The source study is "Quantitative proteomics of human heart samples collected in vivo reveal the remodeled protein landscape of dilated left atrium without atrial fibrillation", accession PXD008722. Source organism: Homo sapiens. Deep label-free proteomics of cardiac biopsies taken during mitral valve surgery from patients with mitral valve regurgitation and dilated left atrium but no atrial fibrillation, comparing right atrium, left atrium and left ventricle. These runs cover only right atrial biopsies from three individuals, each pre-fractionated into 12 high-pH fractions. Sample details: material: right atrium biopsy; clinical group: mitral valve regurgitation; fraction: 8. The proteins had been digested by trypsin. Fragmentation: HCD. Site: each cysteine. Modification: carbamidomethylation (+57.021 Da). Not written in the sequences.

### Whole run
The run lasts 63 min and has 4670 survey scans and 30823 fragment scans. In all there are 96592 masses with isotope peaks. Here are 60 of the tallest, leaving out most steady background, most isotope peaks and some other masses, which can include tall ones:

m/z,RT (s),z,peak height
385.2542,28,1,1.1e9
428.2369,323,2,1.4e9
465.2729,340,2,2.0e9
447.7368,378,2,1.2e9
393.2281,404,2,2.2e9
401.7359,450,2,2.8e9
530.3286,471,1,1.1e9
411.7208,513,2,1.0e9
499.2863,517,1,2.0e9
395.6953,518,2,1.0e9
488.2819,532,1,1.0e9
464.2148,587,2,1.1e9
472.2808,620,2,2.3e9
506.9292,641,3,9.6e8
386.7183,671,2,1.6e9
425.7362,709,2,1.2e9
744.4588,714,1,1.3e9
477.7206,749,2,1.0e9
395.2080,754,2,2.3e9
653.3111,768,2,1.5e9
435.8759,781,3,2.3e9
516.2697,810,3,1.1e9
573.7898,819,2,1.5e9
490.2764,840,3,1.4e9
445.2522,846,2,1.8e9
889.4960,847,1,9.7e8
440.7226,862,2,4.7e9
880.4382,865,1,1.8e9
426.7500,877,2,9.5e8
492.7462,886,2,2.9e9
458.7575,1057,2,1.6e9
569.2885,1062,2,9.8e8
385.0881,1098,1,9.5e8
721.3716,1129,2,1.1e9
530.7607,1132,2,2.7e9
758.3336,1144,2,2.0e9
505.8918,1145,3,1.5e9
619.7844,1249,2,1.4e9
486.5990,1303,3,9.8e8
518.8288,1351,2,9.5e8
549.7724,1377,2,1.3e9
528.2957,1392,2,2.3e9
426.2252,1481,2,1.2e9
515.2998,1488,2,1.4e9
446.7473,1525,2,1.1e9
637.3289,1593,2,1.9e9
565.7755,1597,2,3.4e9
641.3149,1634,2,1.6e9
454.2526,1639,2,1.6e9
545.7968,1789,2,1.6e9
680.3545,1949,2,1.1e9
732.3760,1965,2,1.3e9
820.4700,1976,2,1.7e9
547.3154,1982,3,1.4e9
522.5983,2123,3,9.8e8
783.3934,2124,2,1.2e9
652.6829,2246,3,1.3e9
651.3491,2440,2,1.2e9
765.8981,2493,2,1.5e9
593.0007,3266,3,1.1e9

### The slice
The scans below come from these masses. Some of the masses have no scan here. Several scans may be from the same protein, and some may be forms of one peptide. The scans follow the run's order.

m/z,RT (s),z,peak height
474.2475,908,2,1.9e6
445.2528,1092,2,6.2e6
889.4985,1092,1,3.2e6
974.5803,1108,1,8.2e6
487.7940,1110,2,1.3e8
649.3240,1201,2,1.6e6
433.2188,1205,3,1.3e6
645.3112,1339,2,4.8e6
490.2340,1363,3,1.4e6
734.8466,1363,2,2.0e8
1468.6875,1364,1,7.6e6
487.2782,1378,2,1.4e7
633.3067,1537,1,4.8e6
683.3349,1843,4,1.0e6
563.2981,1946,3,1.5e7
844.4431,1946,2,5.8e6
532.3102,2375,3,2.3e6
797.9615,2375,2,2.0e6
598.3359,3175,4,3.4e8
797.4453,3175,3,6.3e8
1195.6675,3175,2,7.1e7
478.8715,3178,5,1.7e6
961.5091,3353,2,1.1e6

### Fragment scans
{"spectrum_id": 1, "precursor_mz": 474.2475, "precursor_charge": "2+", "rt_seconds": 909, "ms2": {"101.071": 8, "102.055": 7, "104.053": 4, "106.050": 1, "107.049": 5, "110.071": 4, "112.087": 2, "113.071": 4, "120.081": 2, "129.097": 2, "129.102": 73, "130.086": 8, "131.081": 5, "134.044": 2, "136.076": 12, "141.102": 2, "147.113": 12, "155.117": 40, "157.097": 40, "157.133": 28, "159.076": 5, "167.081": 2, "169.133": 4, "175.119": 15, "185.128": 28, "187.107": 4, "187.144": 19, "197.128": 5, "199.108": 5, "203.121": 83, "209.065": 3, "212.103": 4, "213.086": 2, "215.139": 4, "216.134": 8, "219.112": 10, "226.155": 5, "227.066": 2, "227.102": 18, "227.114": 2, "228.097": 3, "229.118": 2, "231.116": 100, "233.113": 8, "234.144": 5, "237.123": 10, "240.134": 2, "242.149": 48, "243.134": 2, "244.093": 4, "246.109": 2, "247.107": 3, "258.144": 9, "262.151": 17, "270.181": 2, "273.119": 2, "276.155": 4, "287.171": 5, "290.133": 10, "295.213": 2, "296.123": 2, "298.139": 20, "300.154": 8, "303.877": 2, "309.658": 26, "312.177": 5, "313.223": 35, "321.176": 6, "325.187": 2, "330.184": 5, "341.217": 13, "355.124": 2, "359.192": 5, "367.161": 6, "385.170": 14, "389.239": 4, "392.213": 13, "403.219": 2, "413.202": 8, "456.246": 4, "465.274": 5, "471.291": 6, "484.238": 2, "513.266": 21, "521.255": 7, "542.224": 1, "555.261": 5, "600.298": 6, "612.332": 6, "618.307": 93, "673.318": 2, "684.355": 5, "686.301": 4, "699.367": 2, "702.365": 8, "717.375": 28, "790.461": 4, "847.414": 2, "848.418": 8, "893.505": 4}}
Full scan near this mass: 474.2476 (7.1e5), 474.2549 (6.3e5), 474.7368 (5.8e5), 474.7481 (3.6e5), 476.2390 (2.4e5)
Proposed sequence: VMVPEASKS (99%)
From: Hydroxyacyl-thioester dehydratase type 2, mitochondrial (HTD2, P86397)
Fragment annotation: y1+ (106.050), y2+ (234.144), y3+ (321.176), y4+ (392.213), y5+ (521.255), y6+ (618.307), y6++ (309.658), y7+ (717.375), y7++ (359.192), y8+ (848.418), b2+ (231.116), b3+ (330.184), y2-H2O+ (216.134), y6-H2O+ (600.298), y7-H2O+ (699.367), b3-H2O+ (312.177), a2+ (203.121), internal-ASK (287.171), internal-PEA (298.139), internal-PEAS (385.170), internal-PEASK (513.266), imm E (102.055), imm M (104.053)

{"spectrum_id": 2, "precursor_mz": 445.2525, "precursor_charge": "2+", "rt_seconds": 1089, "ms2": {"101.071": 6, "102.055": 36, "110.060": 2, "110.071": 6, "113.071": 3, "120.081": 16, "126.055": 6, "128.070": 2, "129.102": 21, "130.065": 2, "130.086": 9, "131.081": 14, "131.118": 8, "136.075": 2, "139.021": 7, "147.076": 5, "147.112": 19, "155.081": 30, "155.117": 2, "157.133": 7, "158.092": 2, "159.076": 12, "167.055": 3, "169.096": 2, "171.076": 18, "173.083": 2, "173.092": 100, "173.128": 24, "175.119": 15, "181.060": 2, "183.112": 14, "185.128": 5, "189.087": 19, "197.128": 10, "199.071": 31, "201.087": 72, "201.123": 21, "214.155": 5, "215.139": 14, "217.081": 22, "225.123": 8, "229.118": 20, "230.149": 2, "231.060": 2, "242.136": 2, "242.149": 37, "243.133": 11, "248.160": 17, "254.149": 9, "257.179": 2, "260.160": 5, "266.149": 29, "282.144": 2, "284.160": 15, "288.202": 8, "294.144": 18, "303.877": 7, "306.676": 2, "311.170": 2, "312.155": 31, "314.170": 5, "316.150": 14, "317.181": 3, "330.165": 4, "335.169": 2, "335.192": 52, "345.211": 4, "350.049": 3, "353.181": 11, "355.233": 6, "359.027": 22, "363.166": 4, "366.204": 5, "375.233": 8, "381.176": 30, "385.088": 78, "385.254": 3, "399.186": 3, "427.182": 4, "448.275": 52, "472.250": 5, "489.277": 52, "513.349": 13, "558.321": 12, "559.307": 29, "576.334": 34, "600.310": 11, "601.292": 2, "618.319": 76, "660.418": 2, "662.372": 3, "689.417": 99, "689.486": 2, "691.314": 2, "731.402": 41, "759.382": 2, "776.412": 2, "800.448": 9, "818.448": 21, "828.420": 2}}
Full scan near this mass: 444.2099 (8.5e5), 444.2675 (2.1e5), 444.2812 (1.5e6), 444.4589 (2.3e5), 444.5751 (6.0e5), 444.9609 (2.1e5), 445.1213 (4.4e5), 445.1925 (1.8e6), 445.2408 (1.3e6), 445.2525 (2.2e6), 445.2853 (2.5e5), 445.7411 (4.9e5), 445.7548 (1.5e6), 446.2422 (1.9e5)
Proposed sequence: AELQISTK (99%)
From: Palmdelphin (PALMD, Q9NP74)
Fragment annotation: y1+ (147.112), y2+ (248.160), y3+ (335.192), y4+ (448.275), y5+ (576.334), y6+ (689.417), y6++ (345.211), b2+ (201.087), b3+ (314.170), y1-H2O+ (129.102), y1-NH3+ (130.086), y2-H2O+ (230.149), y3-H2O+ (317.181), y5-H2O+ (558.321), y5-NH3+ (559.307), y7-H2O+ (800.448), a2+ (173.092), internal-LQI (355.233), imm Q (101.071), imm E (102.055)

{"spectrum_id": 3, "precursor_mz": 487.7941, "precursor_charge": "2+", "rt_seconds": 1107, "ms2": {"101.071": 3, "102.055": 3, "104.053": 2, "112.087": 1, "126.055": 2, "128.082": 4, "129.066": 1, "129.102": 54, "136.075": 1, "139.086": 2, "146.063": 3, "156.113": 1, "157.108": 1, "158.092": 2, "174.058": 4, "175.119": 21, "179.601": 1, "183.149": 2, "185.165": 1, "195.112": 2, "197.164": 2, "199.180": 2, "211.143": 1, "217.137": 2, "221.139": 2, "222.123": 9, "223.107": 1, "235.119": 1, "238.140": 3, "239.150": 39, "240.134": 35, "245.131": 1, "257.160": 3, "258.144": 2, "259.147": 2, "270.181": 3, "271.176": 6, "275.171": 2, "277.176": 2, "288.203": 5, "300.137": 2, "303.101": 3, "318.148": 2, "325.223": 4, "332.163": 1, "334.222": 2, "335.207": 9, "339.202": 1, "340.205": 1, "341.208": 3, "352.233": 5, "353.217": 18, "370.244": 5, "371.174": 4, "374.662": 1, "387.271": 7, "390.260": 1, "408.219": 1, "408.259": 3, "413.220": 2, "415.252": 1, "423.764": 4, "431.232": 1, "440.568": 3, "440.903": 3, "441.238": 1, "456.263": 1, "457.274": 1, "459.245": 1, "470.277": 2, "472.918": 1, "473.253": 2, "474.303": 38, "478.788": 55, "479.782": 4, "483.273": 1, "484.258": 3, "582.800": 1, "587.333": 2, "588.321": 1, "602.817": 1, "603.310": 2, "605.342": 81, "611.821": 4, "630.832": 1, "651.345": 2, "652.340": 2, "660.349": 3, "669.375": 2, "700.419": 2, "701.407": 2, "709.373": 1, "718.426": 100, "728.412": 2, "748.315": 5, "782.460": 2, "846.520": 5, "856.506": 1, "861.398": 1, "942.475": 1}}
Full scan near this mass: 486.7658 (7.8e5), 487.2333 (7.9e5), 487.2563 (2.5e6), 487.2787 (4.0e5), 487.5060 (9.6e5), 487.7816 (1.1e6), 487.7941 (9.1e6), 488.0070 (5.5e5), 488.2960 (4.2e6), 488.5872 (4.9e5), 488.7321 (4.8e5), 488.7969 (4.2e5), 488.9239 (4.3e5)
Proposed sequence: QKIMSVIR (99%)
From: Sarcoplasmic/endoplasmic reticulum calcium ATPase 2 (ATP2A2, P16615)
Fragment annotation: y1+ (175.119), y2+ (288.203), y3+ (387.271), y4+ (474.303), y5+ (605.342), y6+ (718.426), y7+ (846.520), y7++ (423.764), b2+ (257.160), b3+ (370.244), b5+ (588.321), y1-H2O+ (157.108), y1-NH3+ (158.092), y2-NH3+ (271.176), y4-NH3+ (457.274), y5-H2O+ (587.333), y6-H2O+ (700.419), y6-NH3+ (701.407), y7-NH3++ (415.252), b2-H2O+ (239.150), b2-NH3+ (240.134), b3-H2O+ (352.233), b3-NH3+ (353.217), b4-H2O+ (483.273), b4-NH3+ (484.258), b6-H2O+ (669.375), b7-H2O+ (782.460), a1+ (101.071), prec-H2O++ (478.788), internal-IM-CO (217.137), internal-IM (245.131), internal-MSV-H2O (300.137), internal-MSV (318.148), internal-IMS (332.163), internal-IMSV (431.232), imm M (104.053), imm R-NH3 (112.087)

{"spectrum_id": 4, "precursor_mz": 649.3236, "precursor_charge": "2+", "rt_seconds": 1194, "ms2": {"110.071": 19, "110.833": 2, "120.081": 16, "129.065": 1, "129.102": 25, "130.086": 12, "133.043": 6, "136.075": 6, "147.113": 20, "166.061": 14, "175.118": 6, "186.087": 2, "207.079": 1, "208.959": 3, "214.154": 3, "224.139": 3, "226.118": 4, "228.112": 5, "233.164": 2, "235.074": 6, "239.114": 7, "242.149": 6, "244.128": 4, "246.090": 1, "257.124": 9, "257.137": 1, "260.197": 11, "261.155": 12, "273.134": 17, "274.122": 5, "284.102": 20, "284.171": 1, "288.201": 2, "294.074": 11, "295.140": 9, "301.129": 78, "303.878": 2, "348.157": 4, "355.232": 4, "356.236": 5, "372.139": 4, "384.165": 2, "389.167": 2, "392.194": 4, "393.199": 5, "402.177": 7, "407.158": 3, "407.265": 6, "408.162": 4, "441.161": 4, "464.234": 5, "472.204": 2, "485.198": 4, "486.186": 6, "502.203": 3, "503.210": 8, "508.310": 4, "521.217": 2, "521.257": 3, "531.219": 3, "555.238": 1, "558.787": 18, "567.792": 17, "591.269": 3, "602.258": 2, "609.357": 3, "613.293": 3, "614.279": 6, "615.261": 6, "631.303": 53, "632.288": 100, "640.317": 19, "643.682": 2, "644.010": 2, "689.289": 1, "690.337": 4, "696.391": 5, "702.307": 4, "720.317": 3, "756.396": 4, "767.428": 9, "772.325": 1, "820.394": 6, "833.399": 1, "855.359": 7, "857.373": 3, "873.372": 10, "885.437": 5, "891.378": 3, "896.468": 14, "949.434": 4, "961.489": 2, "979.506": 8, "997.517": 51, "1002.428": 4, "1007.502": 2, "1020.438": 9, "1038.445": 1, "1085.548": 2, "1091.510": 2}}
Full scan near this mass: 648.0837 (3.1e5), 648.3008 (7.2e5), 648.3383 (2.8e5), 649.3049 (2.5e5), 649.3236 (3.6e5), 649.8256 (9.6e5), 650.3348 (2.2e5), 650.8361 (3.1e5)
Proposed sequence: YHTEASTTFIK (99%)
From: Cadherin-19 (CDH19, Q9H159)
Fragment annotation: y1+ (147.113), y2+ (260.197), y3+ (407.265), y4+ (508.310), y5+ (609.357), y6+ (696.391), y7+ (767.428), y8+ (896.468), y9+ (997.517), y10++ (567.792), b2+ (301.129), b3+ (402.177), b4+ (531.219), b5+ (602.258), b6+ (689.289), b8+ (891.378), b9+ (1038.445), y1-H2O+ (129.102), y1-NH3+ (130.086), y9-H2O+ (979.506), y10-H2O++ (558.787), b3-H2O+ (384.165), b7-H2O+ (772.325), b8-H2O+ (873.372), b9-H2O+ (1020.438), a2+ (273.134), prec-H2O++ (640.317), internal-HT (239.114), internal-TEAS (389.167), imm H (110.071), imm F (120.081), imm Y (136.075)

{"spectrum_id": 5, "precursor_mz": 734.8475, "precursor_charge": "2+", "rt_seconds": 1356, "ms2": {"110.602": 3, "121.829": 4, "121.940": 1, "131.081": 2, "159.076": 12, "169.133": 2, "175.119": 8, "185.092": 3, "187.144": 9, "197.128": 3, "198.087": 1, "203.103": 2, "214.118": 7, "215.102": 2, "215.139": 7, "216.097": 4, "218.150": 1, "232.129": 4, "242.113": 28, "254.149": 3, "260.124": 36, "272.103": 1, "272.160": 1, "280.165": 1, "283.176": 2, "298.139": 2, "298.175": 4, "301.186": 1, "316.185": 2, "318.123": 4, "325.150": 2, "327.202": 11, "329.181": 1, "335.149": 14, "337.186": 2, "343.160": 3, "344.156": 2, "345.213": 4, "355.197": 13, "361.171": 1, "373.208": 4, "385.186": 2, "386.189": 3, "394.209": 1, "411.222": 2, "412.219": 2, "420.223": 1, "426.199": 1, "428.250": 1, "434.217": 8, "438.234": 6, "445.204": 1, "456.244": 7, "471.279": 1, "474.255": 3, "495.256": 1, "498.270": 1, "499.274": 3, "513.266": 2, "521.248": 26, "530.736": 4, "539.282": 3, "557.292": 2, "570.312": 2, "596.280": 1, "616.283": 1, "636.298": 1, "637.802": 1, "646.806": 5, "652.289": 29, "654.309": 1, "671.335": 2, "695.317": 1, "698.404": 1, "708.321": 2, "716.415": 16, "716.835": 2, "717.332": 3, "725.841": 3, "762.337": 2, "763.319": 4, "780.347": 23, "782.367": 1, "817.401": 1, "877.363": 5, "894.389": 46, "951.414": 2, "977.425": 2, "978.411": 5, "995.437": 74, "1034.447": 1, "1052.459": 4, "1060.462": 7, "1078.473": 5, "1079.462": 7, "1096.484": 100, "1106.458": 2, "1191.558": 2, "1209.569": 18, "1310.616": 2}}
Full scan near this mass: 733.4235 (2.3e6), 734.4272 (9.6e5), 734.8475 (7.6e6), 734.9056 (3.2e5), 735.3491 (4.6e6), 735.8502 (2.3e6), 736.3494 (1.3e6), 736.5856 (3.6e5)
Proposed sequence: TGTLTTNQMSVCR (99%)
From: Sarcoplasmic/endoplasmic reticulum calcium ATPase 2 (ATP2A2, P16615) (or a close relative)
Fragment annotation: y1+ (175.119), y2+ (335.149), y3+ (434.217), y4+ (521.248), y5+ (652.289), y6+ (780.347), y7+ (894.389), y8+ (995.437), y9+ (1096.484), y10+ (1209.569), y11+ (1310.616), b2+ (159.076), b3+ (260.124), b4+ (373.208), b5+ (474.255), b8+ (817.401), y2-NH3+ (318.123), y6-H2O+ (762.337), y6-NH3+ (763.319), y7-NH3+ (877.363), y8-H2O+ (977.425), y8-NH3+ (978.411), y9-H2O+ (1078.473), y9-NH3+ (1079.462), y10-H2O+ (1191.558), y10-H2O++ (596.280), y11-H2O++ (646.806), b3-H2O+ (242.113), b4-H2O+ (355.197), b5-H2O+ (456.244), b6-H2O+ (557.292), b7-H2O+ (671.335), a2+ (131.081), a3+ (232.129), a4+ (345.213), prec-H2O++ (725.841), internal-TT-H2O (185.092), internal-TL-CO (187.144), internal-TL-H2O (197.128), internal-TN-H2O (198.087), internal-TT (203.103), internal-TL (215.139), internal-TN (216.097), internal-GTL-H2O (254.149), internal-GTL (272.160), internal-TLT-H2O (298.175), internal-TLT (316.185), internal-TNQ (344.156), internal-TTNQ (445.204)

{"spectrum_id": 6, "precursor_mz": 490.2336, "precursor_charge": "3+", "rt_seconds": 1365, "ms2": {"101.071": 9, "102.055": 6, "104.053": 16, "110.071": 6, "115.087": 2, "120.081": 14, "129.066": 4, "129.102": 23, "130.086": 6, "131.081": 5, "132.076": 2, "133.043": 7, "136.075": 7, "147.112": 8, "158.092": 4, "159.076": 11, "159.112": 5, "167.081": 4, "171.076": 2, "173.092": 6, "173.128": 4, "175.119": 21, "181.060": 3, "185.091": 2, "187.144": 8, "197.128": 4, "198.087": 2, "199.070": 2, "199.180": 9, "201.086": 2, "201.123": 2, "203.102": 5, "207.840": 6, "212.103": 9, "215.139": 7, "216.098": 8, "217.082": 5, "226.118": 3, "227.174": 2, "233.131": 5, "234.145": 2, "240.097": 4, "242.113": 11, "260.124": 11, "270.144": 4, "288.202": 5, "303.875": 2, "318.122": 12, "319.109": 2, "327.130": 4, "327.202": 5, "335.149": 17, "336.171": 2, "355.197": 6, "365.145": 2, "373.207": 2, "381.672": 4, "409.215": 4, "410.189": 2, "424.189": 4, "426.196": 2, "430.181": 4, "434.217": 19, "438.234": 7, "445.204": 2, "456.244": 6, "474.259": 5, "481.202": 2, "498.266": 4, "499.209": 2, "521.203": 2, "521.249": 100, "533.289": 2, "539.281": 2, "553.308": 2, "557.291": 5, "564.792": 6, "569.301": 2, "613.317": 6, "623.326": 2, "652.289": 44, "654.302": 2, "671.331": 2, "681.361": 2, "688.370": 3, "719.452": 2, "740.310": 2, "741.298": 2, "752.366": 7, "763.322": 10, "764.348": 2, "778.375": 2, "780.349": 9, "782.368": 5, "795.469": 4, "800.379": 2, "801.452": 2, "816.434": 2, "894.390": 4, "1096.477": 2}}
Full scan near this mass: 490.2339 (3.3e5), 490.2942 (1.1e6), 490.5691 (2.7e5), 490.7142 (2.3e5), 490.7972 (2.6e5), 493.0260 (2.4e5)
Same neutral mass as scan 5, at another charge and at about the same time. The peaks in common include scan 5's y1+, y2+, y3+, y4+, y5+, y6+, y7+ and y9+.
Proposed sequence: TGTLTTNQMSVCR (99%)
From: Sarcoplasmic/endoplasmic reticulum calcium ATPase 2 (ATP2A2, P16615) (or a close relative)
Fragment annotation: y1+ (175.119), y2+ (335.149), y3+ (434.217), y4+ (521.249), y5+ (652.289), y6+ (780.349), y7+ (894.390), y9+ (1096.477), b2+ (159.076), b3+ (260.124), b4+ (373.207), b5+ (474.259), y1-NH3+ (158.092), y2-NH3+ (318.122), y6-NH3+ (763.322), y6-H2O++ (381.672), b3-H2O+ (242.113), b4-H2O+ (355.197), b5-H2O+ (456.244), b6-H2O+ (557.291), b7-H2O+ (671.331), b8-NH3+ (800.379), a2+ (131.081), internal-TT-H2O (185.091), internal-TL-CO (187.144), internal-TL-H2O (197.128), internal-TN-H2O (198.087), internal-TT (203.102), internal-TL (215.139), internal-TN (216.098), internal-TTNQ (445.204), imm Q (101.071), imm M (104.053), imm C(cam) (133.043)

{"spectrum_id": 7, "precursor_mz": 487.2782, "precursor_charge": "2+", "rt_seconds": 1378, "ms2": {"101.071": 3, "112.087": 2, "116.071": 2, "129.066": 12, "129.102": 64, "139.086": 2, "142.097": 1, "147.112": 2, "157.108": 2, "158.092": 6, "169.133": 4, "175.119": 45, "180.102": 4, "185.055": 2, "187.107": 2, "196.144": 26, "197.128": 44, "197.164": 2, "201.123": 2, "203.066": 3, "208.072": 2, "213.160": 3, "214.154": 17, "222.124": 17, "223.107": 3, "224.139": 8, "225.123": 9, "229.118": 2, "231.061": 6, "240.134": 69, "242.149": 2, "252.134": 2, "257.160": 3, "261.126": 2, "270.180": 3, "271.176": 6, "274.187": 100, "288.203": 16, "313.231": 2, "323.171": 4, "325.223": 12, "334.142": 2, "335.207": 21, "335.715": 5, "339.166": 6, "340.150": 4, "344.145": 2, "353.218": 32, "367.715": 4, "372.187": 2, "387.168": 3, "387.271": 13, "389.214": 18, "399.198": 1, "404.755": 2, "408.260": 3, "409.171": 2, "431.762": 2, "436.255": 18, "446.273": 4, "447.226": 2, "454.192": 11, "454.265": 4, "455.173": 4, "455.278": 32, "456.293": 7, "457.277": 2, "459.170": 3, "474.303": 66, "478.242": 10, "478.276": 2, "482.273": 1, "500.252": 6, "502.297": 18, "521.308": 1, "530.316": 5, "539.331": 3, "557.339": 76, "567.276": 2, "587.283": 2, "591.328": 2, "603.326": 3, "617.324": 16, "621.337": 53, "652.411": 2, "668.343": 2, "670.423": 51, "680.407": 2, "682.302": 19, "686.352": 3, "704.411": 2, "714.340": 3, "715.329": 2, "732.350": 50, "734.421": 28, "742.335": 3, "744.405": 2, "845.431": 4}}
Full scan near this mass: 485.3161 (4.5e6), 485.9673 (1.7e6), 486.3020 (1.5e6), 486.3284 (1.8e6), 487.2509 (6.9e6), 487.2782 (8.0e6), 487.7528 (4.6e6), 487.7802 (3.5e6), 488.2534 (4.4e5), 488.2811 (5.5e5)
Compared with scan 3, this peptide measures about 1.03 Da lighter. Recurring here: that scan's y1+, y2+, y3+ and y4+. Moved by the same mass: that scan's b5+ to 587.283.
Proposed sequence: [Gln->pyro-Glu]-QKIM[Oxidation]SVIR (99%)
From: Sarcoplasmic/endoplasmic reticulum calcium ATPase 2 (ATP2A2, P16615)
Fragment annotation: y1+ (175.119), y2+ (288.203), y3+ (387.271), y4+ (474.303), y5+ (621.337), y6+ (734.421), y6++ (367.715), y7++ (431.762), b2+ (240.134), b3+ (353.218), b4+ (500.252), b5+ (587.283), b6+ (686.352), y1-H2O+ (157.108), y1-NH3+ (158.092), y2-NH3+ (271.176), y4-H2O+ (456.293), y4-NH3+ (457.277), y5-CH4SO+ (557.339), y5-H2O+ (603.326), y6-CH4SO+ (670.423), y6-CH4SO++ (335.715), b2-H2O+ (222.124), b2-NH3+ (223.107), b3-H2O+ (335.207), b4-CH4SO+ (436.255), b6-H2O+ (668.343), a3+ (325.223), prec-CH4SO++ (455.278), prec-H2O++ (478.276), internal-M[Oxidation]SV (334.142), internal-IM[Oxidation]SV (447.226), imm Q (101.071), imm R-NH3 (112.087)

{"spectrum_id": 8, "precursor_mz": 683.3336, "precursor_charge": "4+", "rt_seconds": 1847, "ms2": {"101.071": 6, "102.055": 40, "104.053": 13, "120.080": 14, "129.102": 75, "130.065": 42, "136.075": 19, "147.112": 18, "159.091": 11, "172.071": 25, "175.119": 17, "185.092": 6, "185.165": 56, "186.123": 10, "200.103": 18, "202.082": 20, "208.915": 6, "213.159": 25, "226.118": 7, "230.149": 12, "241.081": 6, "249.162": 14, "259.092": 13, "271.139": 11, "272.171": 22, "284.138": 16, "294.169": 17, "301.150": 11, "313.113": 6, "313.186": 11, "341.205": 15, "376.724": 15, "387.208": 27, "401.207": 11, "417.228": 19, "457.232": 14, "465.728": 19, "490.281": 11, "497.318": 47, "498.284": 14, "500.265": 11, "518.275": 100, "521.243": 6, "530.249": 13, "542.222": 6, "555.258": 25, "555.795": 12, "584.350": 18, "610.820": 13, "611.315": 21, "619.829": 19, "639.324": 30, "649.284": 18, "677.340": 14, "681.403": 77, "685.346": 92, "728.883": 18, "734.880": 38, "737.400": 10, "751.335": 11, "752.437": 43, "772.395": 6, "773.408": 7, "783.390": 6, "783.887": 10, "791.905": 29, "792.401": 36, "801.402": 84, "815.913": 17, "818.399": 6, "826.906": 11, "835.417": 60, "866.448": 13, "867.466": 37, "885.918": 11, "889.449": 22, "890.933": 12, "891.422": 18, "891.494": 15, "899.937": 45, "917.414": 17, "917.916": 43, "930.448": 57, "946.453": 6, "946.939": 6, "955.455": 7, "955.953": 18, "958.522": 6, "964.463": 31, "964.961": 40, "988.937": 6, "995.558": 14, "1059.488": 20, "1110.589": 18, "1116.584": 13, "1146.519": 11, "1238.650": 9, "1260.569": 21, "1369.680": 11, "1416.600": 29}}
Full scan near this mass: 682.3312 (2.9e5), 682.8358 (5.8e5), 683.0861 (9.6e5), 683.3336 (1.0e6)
Proposed sequence: RLM[Oxidation]TPWEESNVMQDKDAPSPKPR with an M+2 precursor (99%)
From: Palmdelphin (PALMD, Q9NP74)
Fragment annotation: y1+ (175.119), y2+ (272.171), y4+ (497.318), y4++ (249.162), y5+ (584.350), y6+ (681.403), y6++ (341.205), y7+ (752.437), y7++ (376.724), y8+ (867.466), y9+ (995.558), y9++ (498.284), y10+ (1110.589), y10++ (555.795), y11+ (1238.650), y11++ (619.829), y12+ (1369.680), y12++ (685.346), y12+++ (457.232), y13++ (734.880), y14++ (791.905), y15++ (835.417), y16++ (899.937), y17++ (964.463), b3+ (417.228), b4+ (518.275), b6+ (801.402), b6++ (401.207), b7+ (930.448), b7++ (465.728), b8+ (1059.488), b8++ (530.249), b9+ (1146.519), b10+ (1260.569), b16++ (988.937), y11-H2O++ (610.820), y11-NH3++ (611.315), y15-NH3++ (826.906), y16-H2O++ (890.933), y16-NH3++ (891.422), y17-H2O++ (955.455), y17-NH3++ (955.953), b4-H2O+ (500.265), b6-H2O+ (783.390), b7-CH4SO+ (866.448), b8-H2O++ (521.243), a4+ (490.281), a6+ (773.408), internal-PS (185.092), internal-SN (202.082), internal-EE-H2O (241.081), internal-EE (259.092), internal-PW (284.138), internal-SNV (301.150), internal-SPK (313.186), internal-PWEE (542.222), imm Q (101.071), imm E (102.055), imm M (104.053), imm W (159.091), y14++ M+1 (792.401), y17++ M+1 (964.961)

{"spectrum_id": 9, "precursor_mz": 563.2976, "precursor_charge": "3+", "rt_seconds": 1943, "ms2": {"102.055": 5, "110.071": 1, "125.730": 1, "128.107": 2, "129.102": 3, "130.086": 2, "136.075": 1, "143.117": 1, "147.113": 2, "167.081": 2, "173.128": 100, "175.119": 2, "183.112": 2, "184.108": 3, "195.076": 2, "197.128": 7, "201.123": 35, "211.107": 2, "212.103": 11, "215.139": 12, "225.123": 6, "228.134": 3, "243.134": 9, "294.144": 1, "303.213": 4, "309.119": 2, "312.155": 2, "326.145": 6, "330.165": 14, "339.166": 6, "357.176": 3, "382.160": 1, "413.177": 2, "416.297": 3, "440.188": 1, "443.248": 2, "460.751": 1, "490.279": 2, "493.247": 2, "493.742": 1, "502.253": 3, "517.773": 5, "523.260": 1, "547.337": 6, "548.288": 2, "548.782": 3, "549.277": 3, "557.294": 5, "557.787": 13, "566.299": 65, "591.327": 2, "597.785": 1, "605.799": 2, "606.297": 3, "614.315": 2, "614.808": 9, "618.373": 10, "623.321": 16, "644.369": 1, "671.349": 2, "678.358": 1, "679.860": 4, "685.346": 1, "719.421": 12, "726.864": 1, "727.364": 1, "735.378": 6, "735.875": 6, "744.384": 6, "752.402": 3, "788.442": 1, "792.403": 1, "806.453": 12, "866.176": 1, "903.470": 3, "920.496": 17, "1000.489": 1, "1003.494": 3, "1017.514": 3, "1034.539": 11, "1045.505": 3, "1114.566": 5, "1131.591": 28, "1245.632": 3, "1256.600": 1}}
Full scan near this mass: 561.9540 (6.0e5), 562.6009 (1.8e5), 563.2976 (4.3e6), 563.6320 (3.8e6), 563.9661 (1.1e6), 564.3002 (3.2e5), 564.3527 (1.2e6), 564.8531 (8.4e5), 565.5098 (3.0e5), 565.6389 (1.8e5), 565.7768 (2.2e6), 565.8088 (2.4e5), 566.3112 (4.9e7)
Proposed sequence: SLELNPNNSTAMLRK (99%)
From: Protein SGT1 homolog (SUGT1, Q9Y2Z0)
Fragment annotation: y1+ (147.113), y2+ (303.213), y3+ (416.297), y4+ (547.337), y5+ (618.373), y6+ (719.421), y7+ (806.453), y8+ (920.496), y8++ (460.751), y9+ (1034.539), y9++ (517.773), y10+ (1131.591), y10++ (566.299), y11+ (1245.632), y11++ (623.321), y12++ (679.860), y13++ (744.384), b2+ (201.123), b3+ (330.165), b4+ (443.248), b5+ (557.294), y1-H2O+ (129.102), y1-NH3+ (130.086), y7-H2O+ (788.442), y8-NH3+ (903.470), y9-NH3+ (1017.514), y10-NH3+ (1114.566), y10-NH3++ (557.787), y11-H2O++ (614.315), y11-NH3++ (614.808), y12-NH3++ (671.349), y13-H2O++ (735.378), y13-NH3++ (735.875), b2-H2O+ (183.112), b3-H2O+ (312.155), a2+ (173.128), internal-NP-CO (184.108), internal-NP (212.103), internal-LE-CO (215.139), internal-LE-H2O (225.123), internal-LN (228.134), internal-LE (243.134), internal-NPN (326.145), internal-ELN-H2O (339.166), internal-ELN (357.176), internal-PNNS (413.177), internal-NPNN (440.188), imm E (102.055)

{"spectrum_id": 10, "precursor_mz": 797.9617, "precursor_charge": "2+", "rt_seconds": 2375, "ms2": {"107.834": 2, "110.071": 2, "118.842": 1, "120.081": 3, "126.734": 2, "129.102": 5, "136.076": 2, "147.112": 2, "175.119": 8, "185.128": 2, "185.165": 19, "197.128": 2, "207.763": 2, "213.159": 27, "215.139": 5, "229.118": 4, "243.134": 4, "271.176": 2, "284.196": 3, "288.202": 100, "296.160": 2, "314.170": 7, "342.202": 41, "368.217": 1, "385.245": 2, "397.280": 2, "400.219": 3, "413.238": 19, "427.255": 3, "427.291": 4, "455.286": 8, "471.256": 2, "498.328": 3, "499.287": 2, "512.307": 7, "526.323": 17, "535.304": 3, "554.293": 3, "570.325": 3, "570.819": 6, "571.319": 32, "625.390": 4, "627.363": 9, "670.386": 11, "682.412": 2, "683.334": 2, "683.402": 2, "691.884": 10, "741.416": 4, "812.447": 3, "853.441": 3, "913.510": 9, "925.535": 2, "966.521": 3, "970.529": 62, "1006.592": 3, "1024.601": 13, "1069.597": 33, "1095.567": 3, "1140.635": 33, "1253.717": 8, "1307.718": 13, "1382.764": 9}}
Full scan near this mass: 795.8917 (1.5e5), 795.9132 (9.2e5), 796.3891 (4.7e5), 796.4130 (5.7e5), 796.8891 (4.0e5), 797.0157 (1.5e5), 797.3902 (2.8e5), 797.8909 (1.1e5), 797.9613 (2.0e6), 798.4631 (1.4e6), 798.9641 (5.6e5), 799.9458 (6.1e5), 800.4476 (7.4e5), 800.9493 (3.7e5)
Proposed sequence: IVEIAVGDKVPADIR (99%)
From: Sarcoplasmic/endoplasmic reticulum calcium ATPase 2 (ATP2A2, P16615)
Fragment annotation: y1+ (175.119), y2+ (288.202), y5+ (571.319), y6+ (670.386), y8+ (913.510), y9+ (970.529), y10+ (1069.597), y10++ (535.304), y11+ (1140.635), y11++ (570.819), y12+ (1253.717), y12++ (627.363), y13+ (1382.764), y13++ (691.884), y14++ (741.416), b2+ (213.159), b3+ (342.202), b4+ (455.286), b5+ (526.323), b6+ (625.390), b7+ (682.412), b9+ (925.535), b10+ (1024.601), b13+ (1307.718), y2-NH3+ (271.176), y5-NH3+ (554.293), b10-H2O+ (1006.592), a2+ (185.165), a4+ (427.291), a5+ (498.328), internal-IA (185.128), internal-VP (197.128), internal-EI-CO (215.139), internal-VE (229.118), internal-EI (243.134), internal-IAV (284.196), internal-EIA-H2O (296.160), internal-EIA (314.170), internal-VGDK (400.219), internal-VEIA (413.238)

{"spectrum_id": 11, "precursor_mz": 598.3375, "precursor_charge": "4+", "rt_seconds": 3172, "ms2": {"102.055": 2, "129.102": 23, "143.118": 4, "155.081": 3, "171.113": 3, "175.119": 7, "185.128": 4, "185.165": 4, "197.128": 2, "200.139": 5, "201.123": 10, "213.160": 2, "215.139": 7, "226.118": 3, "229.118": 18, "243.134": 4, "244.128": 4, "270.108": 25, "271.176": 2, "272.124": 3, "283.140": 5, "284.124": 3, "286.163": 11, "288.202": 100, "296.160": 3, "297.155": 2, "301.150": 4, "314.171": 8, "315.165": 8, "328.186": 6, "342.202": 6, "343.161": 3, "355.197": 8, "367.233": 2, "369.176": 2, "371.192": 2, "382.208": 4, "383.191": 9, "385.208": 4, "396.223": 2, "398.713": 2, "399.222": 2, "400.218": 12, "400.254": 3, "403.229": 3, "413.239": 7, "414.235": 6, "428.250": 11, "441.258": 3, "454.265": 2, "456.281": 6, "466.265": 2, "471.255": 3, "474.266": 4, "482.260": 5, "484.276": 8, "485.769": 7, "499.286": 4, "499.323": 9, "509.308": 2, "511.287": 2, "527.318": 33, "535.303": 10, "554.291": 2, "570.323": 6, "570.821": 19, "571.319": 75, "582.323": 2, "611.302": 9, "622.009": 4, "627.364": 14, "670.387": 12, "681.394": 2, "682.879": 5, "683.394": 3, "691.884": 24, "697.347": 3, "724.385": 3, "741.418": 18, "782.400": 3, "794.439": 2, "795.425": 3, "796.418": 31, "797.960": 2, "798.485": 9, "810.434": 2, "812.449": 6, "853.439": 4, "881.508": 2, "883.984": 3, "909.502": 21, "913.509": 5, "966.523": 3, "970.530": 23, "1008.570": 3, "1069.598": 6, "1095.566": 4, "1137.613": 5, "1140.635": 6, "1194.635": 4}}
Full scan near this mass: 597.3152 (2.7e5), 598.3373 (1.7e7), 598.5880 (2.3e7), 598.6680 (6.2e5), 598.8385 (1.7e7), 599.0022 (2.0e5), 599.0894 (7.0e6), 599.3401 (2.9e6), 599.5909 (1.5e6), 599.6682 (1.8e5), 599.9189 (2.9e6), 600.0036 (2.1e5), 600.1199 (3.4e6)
Against scan 10, this peptide measures about 795.41 Da heavier. The peaks in common include that scan's y9+, y10+, y10++, y11+, y11++, y12++, y13++ and y14++. Moved by the same mass: scan 10's b2+ to 1008.570 (b10+ here), b3+ to 1137.613 (b11+ here).
Proposed sequence: AKDIVPGDIVEIAVGDKVPADIR (99%)
From: Sarcoplasmic/endoplasmic reticulum calcium ATPase 2 (ATP2A2, P16615)
Fragment annotation: y1+ (175.119), y2+ (288.202), y3+ (403.229), y4+ (474.266), y5+ (571.319), y5++ (286.163), y6+ (670.387), y7+ (798.485), y8+ (913.509), y9+ (970.530), y9++ (485.769), y10+ (1069.598), y10++ (535.303), y11+ (1140.635), y11++ (570.821), y12++ (627.364), y13++ (691.884), y14++ (741.418), y15++ (797.960), y17++ (883.984), y18+++ (622.009), b2+ (200.139), b3+ (315.165), b4+ (428.250), b5+ (527.318), b7+ (681.394), b8+ (796.418), b8++ (398.713), b9+ (909.502), b10+ (1008.570), b11+ (1137.613), y2-NH3+ (271.176), y5-NH3+ (554.291), y13-H2O++ (682.879), b3-H2O+ (297.155), b5-H2O+ (509.308), a4+ (400.254), a5+ (499.323), a9+ (881.508), internal-AV-CO (143.118), internal-PG (155.081), internal-AV (171.113), internal-IA (185.128), internal-IV-CO (185.165), internal-VP (197.128), internal-DI-CO (201.123), internal-IV (213.160), internal-EI-CO (215.139), internal-DI (229.118), internal-EI (243.134), internal-KD (244.128), internal-PGD (270.108), internal-VGD (272.124), internal-PAD (284.124), internal-EIA-H2O (296.160), internal-GDK (301.150), internal-EIA (314.171), internal-DIV (328.186), internal-IVE (342.202), internal-AVGD (343.161), internal-IVPG (367.233), internal-VPGD (369.176), internal-PGDI (383.191), internal-GDIV (385.208), internal-VGDK (400.218), internal-VEIA (413.239), internal-KDIV (456.281), internal-PGDIV (482.260), internal-PGDIVE (611.302), imm E (102.055)

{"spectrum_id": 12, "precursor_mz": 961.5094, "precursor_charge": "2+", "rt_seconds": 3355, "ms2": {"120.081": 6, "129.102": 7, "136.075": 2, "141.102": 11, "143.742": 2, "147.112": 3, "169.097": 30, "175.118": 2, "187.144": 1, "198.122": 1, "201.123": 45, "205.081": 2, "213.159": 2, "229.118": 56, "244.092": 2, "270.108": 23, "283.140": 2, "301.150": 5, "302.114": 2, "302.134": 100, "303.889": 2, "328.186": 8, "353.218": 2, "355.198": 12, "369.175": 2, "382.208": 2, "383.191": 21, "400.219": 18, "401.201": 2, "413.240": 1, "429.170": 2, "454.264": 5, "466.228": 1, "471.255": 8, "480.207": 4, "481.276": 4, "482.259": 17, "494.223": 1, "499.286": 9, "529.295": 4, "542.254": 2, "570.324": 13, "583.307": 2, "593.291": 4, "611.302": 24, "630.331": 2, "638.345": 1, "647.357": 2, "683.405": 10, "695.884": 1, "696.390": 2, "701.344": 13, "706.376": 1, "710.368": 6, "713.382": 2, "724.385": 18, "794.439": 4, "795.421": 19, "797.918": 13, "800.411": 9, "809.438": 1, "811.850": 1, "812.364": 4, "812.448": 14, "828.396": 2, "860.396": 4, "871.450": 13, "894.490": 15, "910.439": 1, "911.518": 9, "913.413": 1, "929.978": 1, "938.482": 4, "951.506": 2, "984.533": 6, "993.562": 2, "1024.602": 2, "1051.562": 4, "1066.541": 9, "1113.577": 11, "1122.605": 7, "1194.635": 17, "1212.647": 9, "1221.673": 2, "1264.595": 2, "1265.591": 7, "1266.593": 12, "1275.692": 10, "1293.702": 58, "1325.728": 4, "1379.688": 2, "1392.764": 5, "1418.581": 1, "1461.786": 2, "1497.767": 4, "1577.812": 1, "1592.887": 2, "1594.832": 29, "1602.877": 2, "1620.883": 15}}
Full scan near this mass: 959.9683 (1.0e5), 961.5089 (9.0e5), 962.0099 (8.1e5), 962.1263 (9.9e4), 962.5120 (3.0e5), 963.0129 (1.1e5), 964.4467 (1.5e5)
Proposed sequence: DIVPGDIVEIAVGDKVPAD (99%)
From: Sarcoplasmic/endoplasmic reticulum calcium ATPase 2 (ATP2A2, P16615)
Fragment annotation: y2+ (205.081), y3+ (302.134), y4+ (401.201), y5+ (529.295), y7+ (701.344), y8+ (800.411), y9+ (871.450), y10+ (984.533), y11+ (1113.577), y12+ (1212.647), y13+ (1325.728), y15+ (1497.767), y16+ (1594.832), y16++ (797.918), b2+ (229.118), b3+ (328.186), b5+ (482.259), b7+ (710.368), b8+ (809.438), b9+ (938.482), b10+ (1051.562), b11+ (1122.605), b12+ (1221.673), b16+ (1620.883), y4-H2O+ (383.191), y12-H2O+ (1194.635), y16-NH3+ (1577.812), b16-H2O+ (1602.877), a2+ (201.123), a5+ (454.264), a16+ (1592.887), internal-PA-CO (141.102), internal-PA (169.097), internal-IV (213.159), internal-PGD (270.108), internal-GDK (301.150), internal-VPGD (369.175), internal-VGDK (400.219), internal-VEIA (413.240), internal-PGDIVE (611.302)

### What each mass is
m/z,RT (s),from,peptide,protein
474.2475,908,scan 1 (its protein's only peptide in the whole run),VMVPEASKS,HTD2 (rests on one peptide)
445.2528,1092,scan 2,AELQISTK,PALMD
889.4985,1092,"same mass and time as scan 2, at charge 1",AELQISTK,PALMD
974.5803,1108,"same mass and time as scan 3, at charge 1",QKIMSVIR,ATP2A2
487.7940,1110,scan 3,QKIMSVIR,ATP2A2
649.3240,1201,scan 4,YHTEASTTFIK,CDH19
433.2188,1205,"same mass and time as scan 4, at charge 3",YHTEASTTFIK,CDH19
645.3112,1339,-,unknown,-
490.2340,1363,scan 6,TGTLTTNQMSVCR,ATP2A2 (or a close relative)
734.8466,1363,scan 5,TGTLTTNQMSVCR,ATP2A2 (or a close relative)
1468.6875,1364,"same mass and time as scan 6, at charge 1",TGTLTTNQMSVCR,ATP2A2 (or a close relative)
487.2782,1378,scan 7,[Gln->pyro-Glu]-QKIM[Oxidation]SVIR,ATP2A2
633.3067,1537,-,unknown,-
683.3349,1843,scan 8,RLM[Oxidation]TPWEESNVMQDKDAPSPKPR with an M+2 precursor,PALMD
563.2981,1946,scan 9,SLELNPNNSTAMLRK,SUGT1
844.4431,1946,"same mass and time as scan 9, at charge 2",SLELNPNNSTAMLRK,SUGT1
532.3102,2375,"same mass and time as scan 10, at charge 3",IVEIAVGDKVPADIR,ATP2A2
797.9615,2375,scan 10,IVEIAVGDKVPADIR,ATP2A2
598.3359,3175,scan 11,AKDIVPGDIVEIAVGDKVPADIR,ATP2A2
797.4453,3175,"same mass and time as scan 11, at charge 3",AKDIVPGDIVEIAVGDKVPADIR,ATP2A2
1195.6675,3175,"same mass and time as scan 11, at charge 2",AKDIVPGDIVEIAVGDKVPADIR,ATP2A2
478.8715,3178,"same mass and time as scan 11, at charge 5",AKDIVPGDIVEIAVGDKVPADIR,ATP2A2
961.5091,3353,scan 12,DIVPGDIVEIAVGDKVPAD,ATP2A2

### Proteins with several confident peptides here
- Scans 2 and 8: 2 peptides of Palmdelphin (PALMD, Q9NP74). These scans cover residues 95-102 and 346-368 of its 551 residues.
- Scans 3, 5, 6, 7, 10, 11 and 12: 5 peptides of Sarcoplasmic/endoplasmic reticulum calcium ATPase 2 (ATP2A2, P16615). These scans cover residues 142-164, 353-365 and 542-549 of its 1042 residues. 1 of the peptides could also come from a close relative.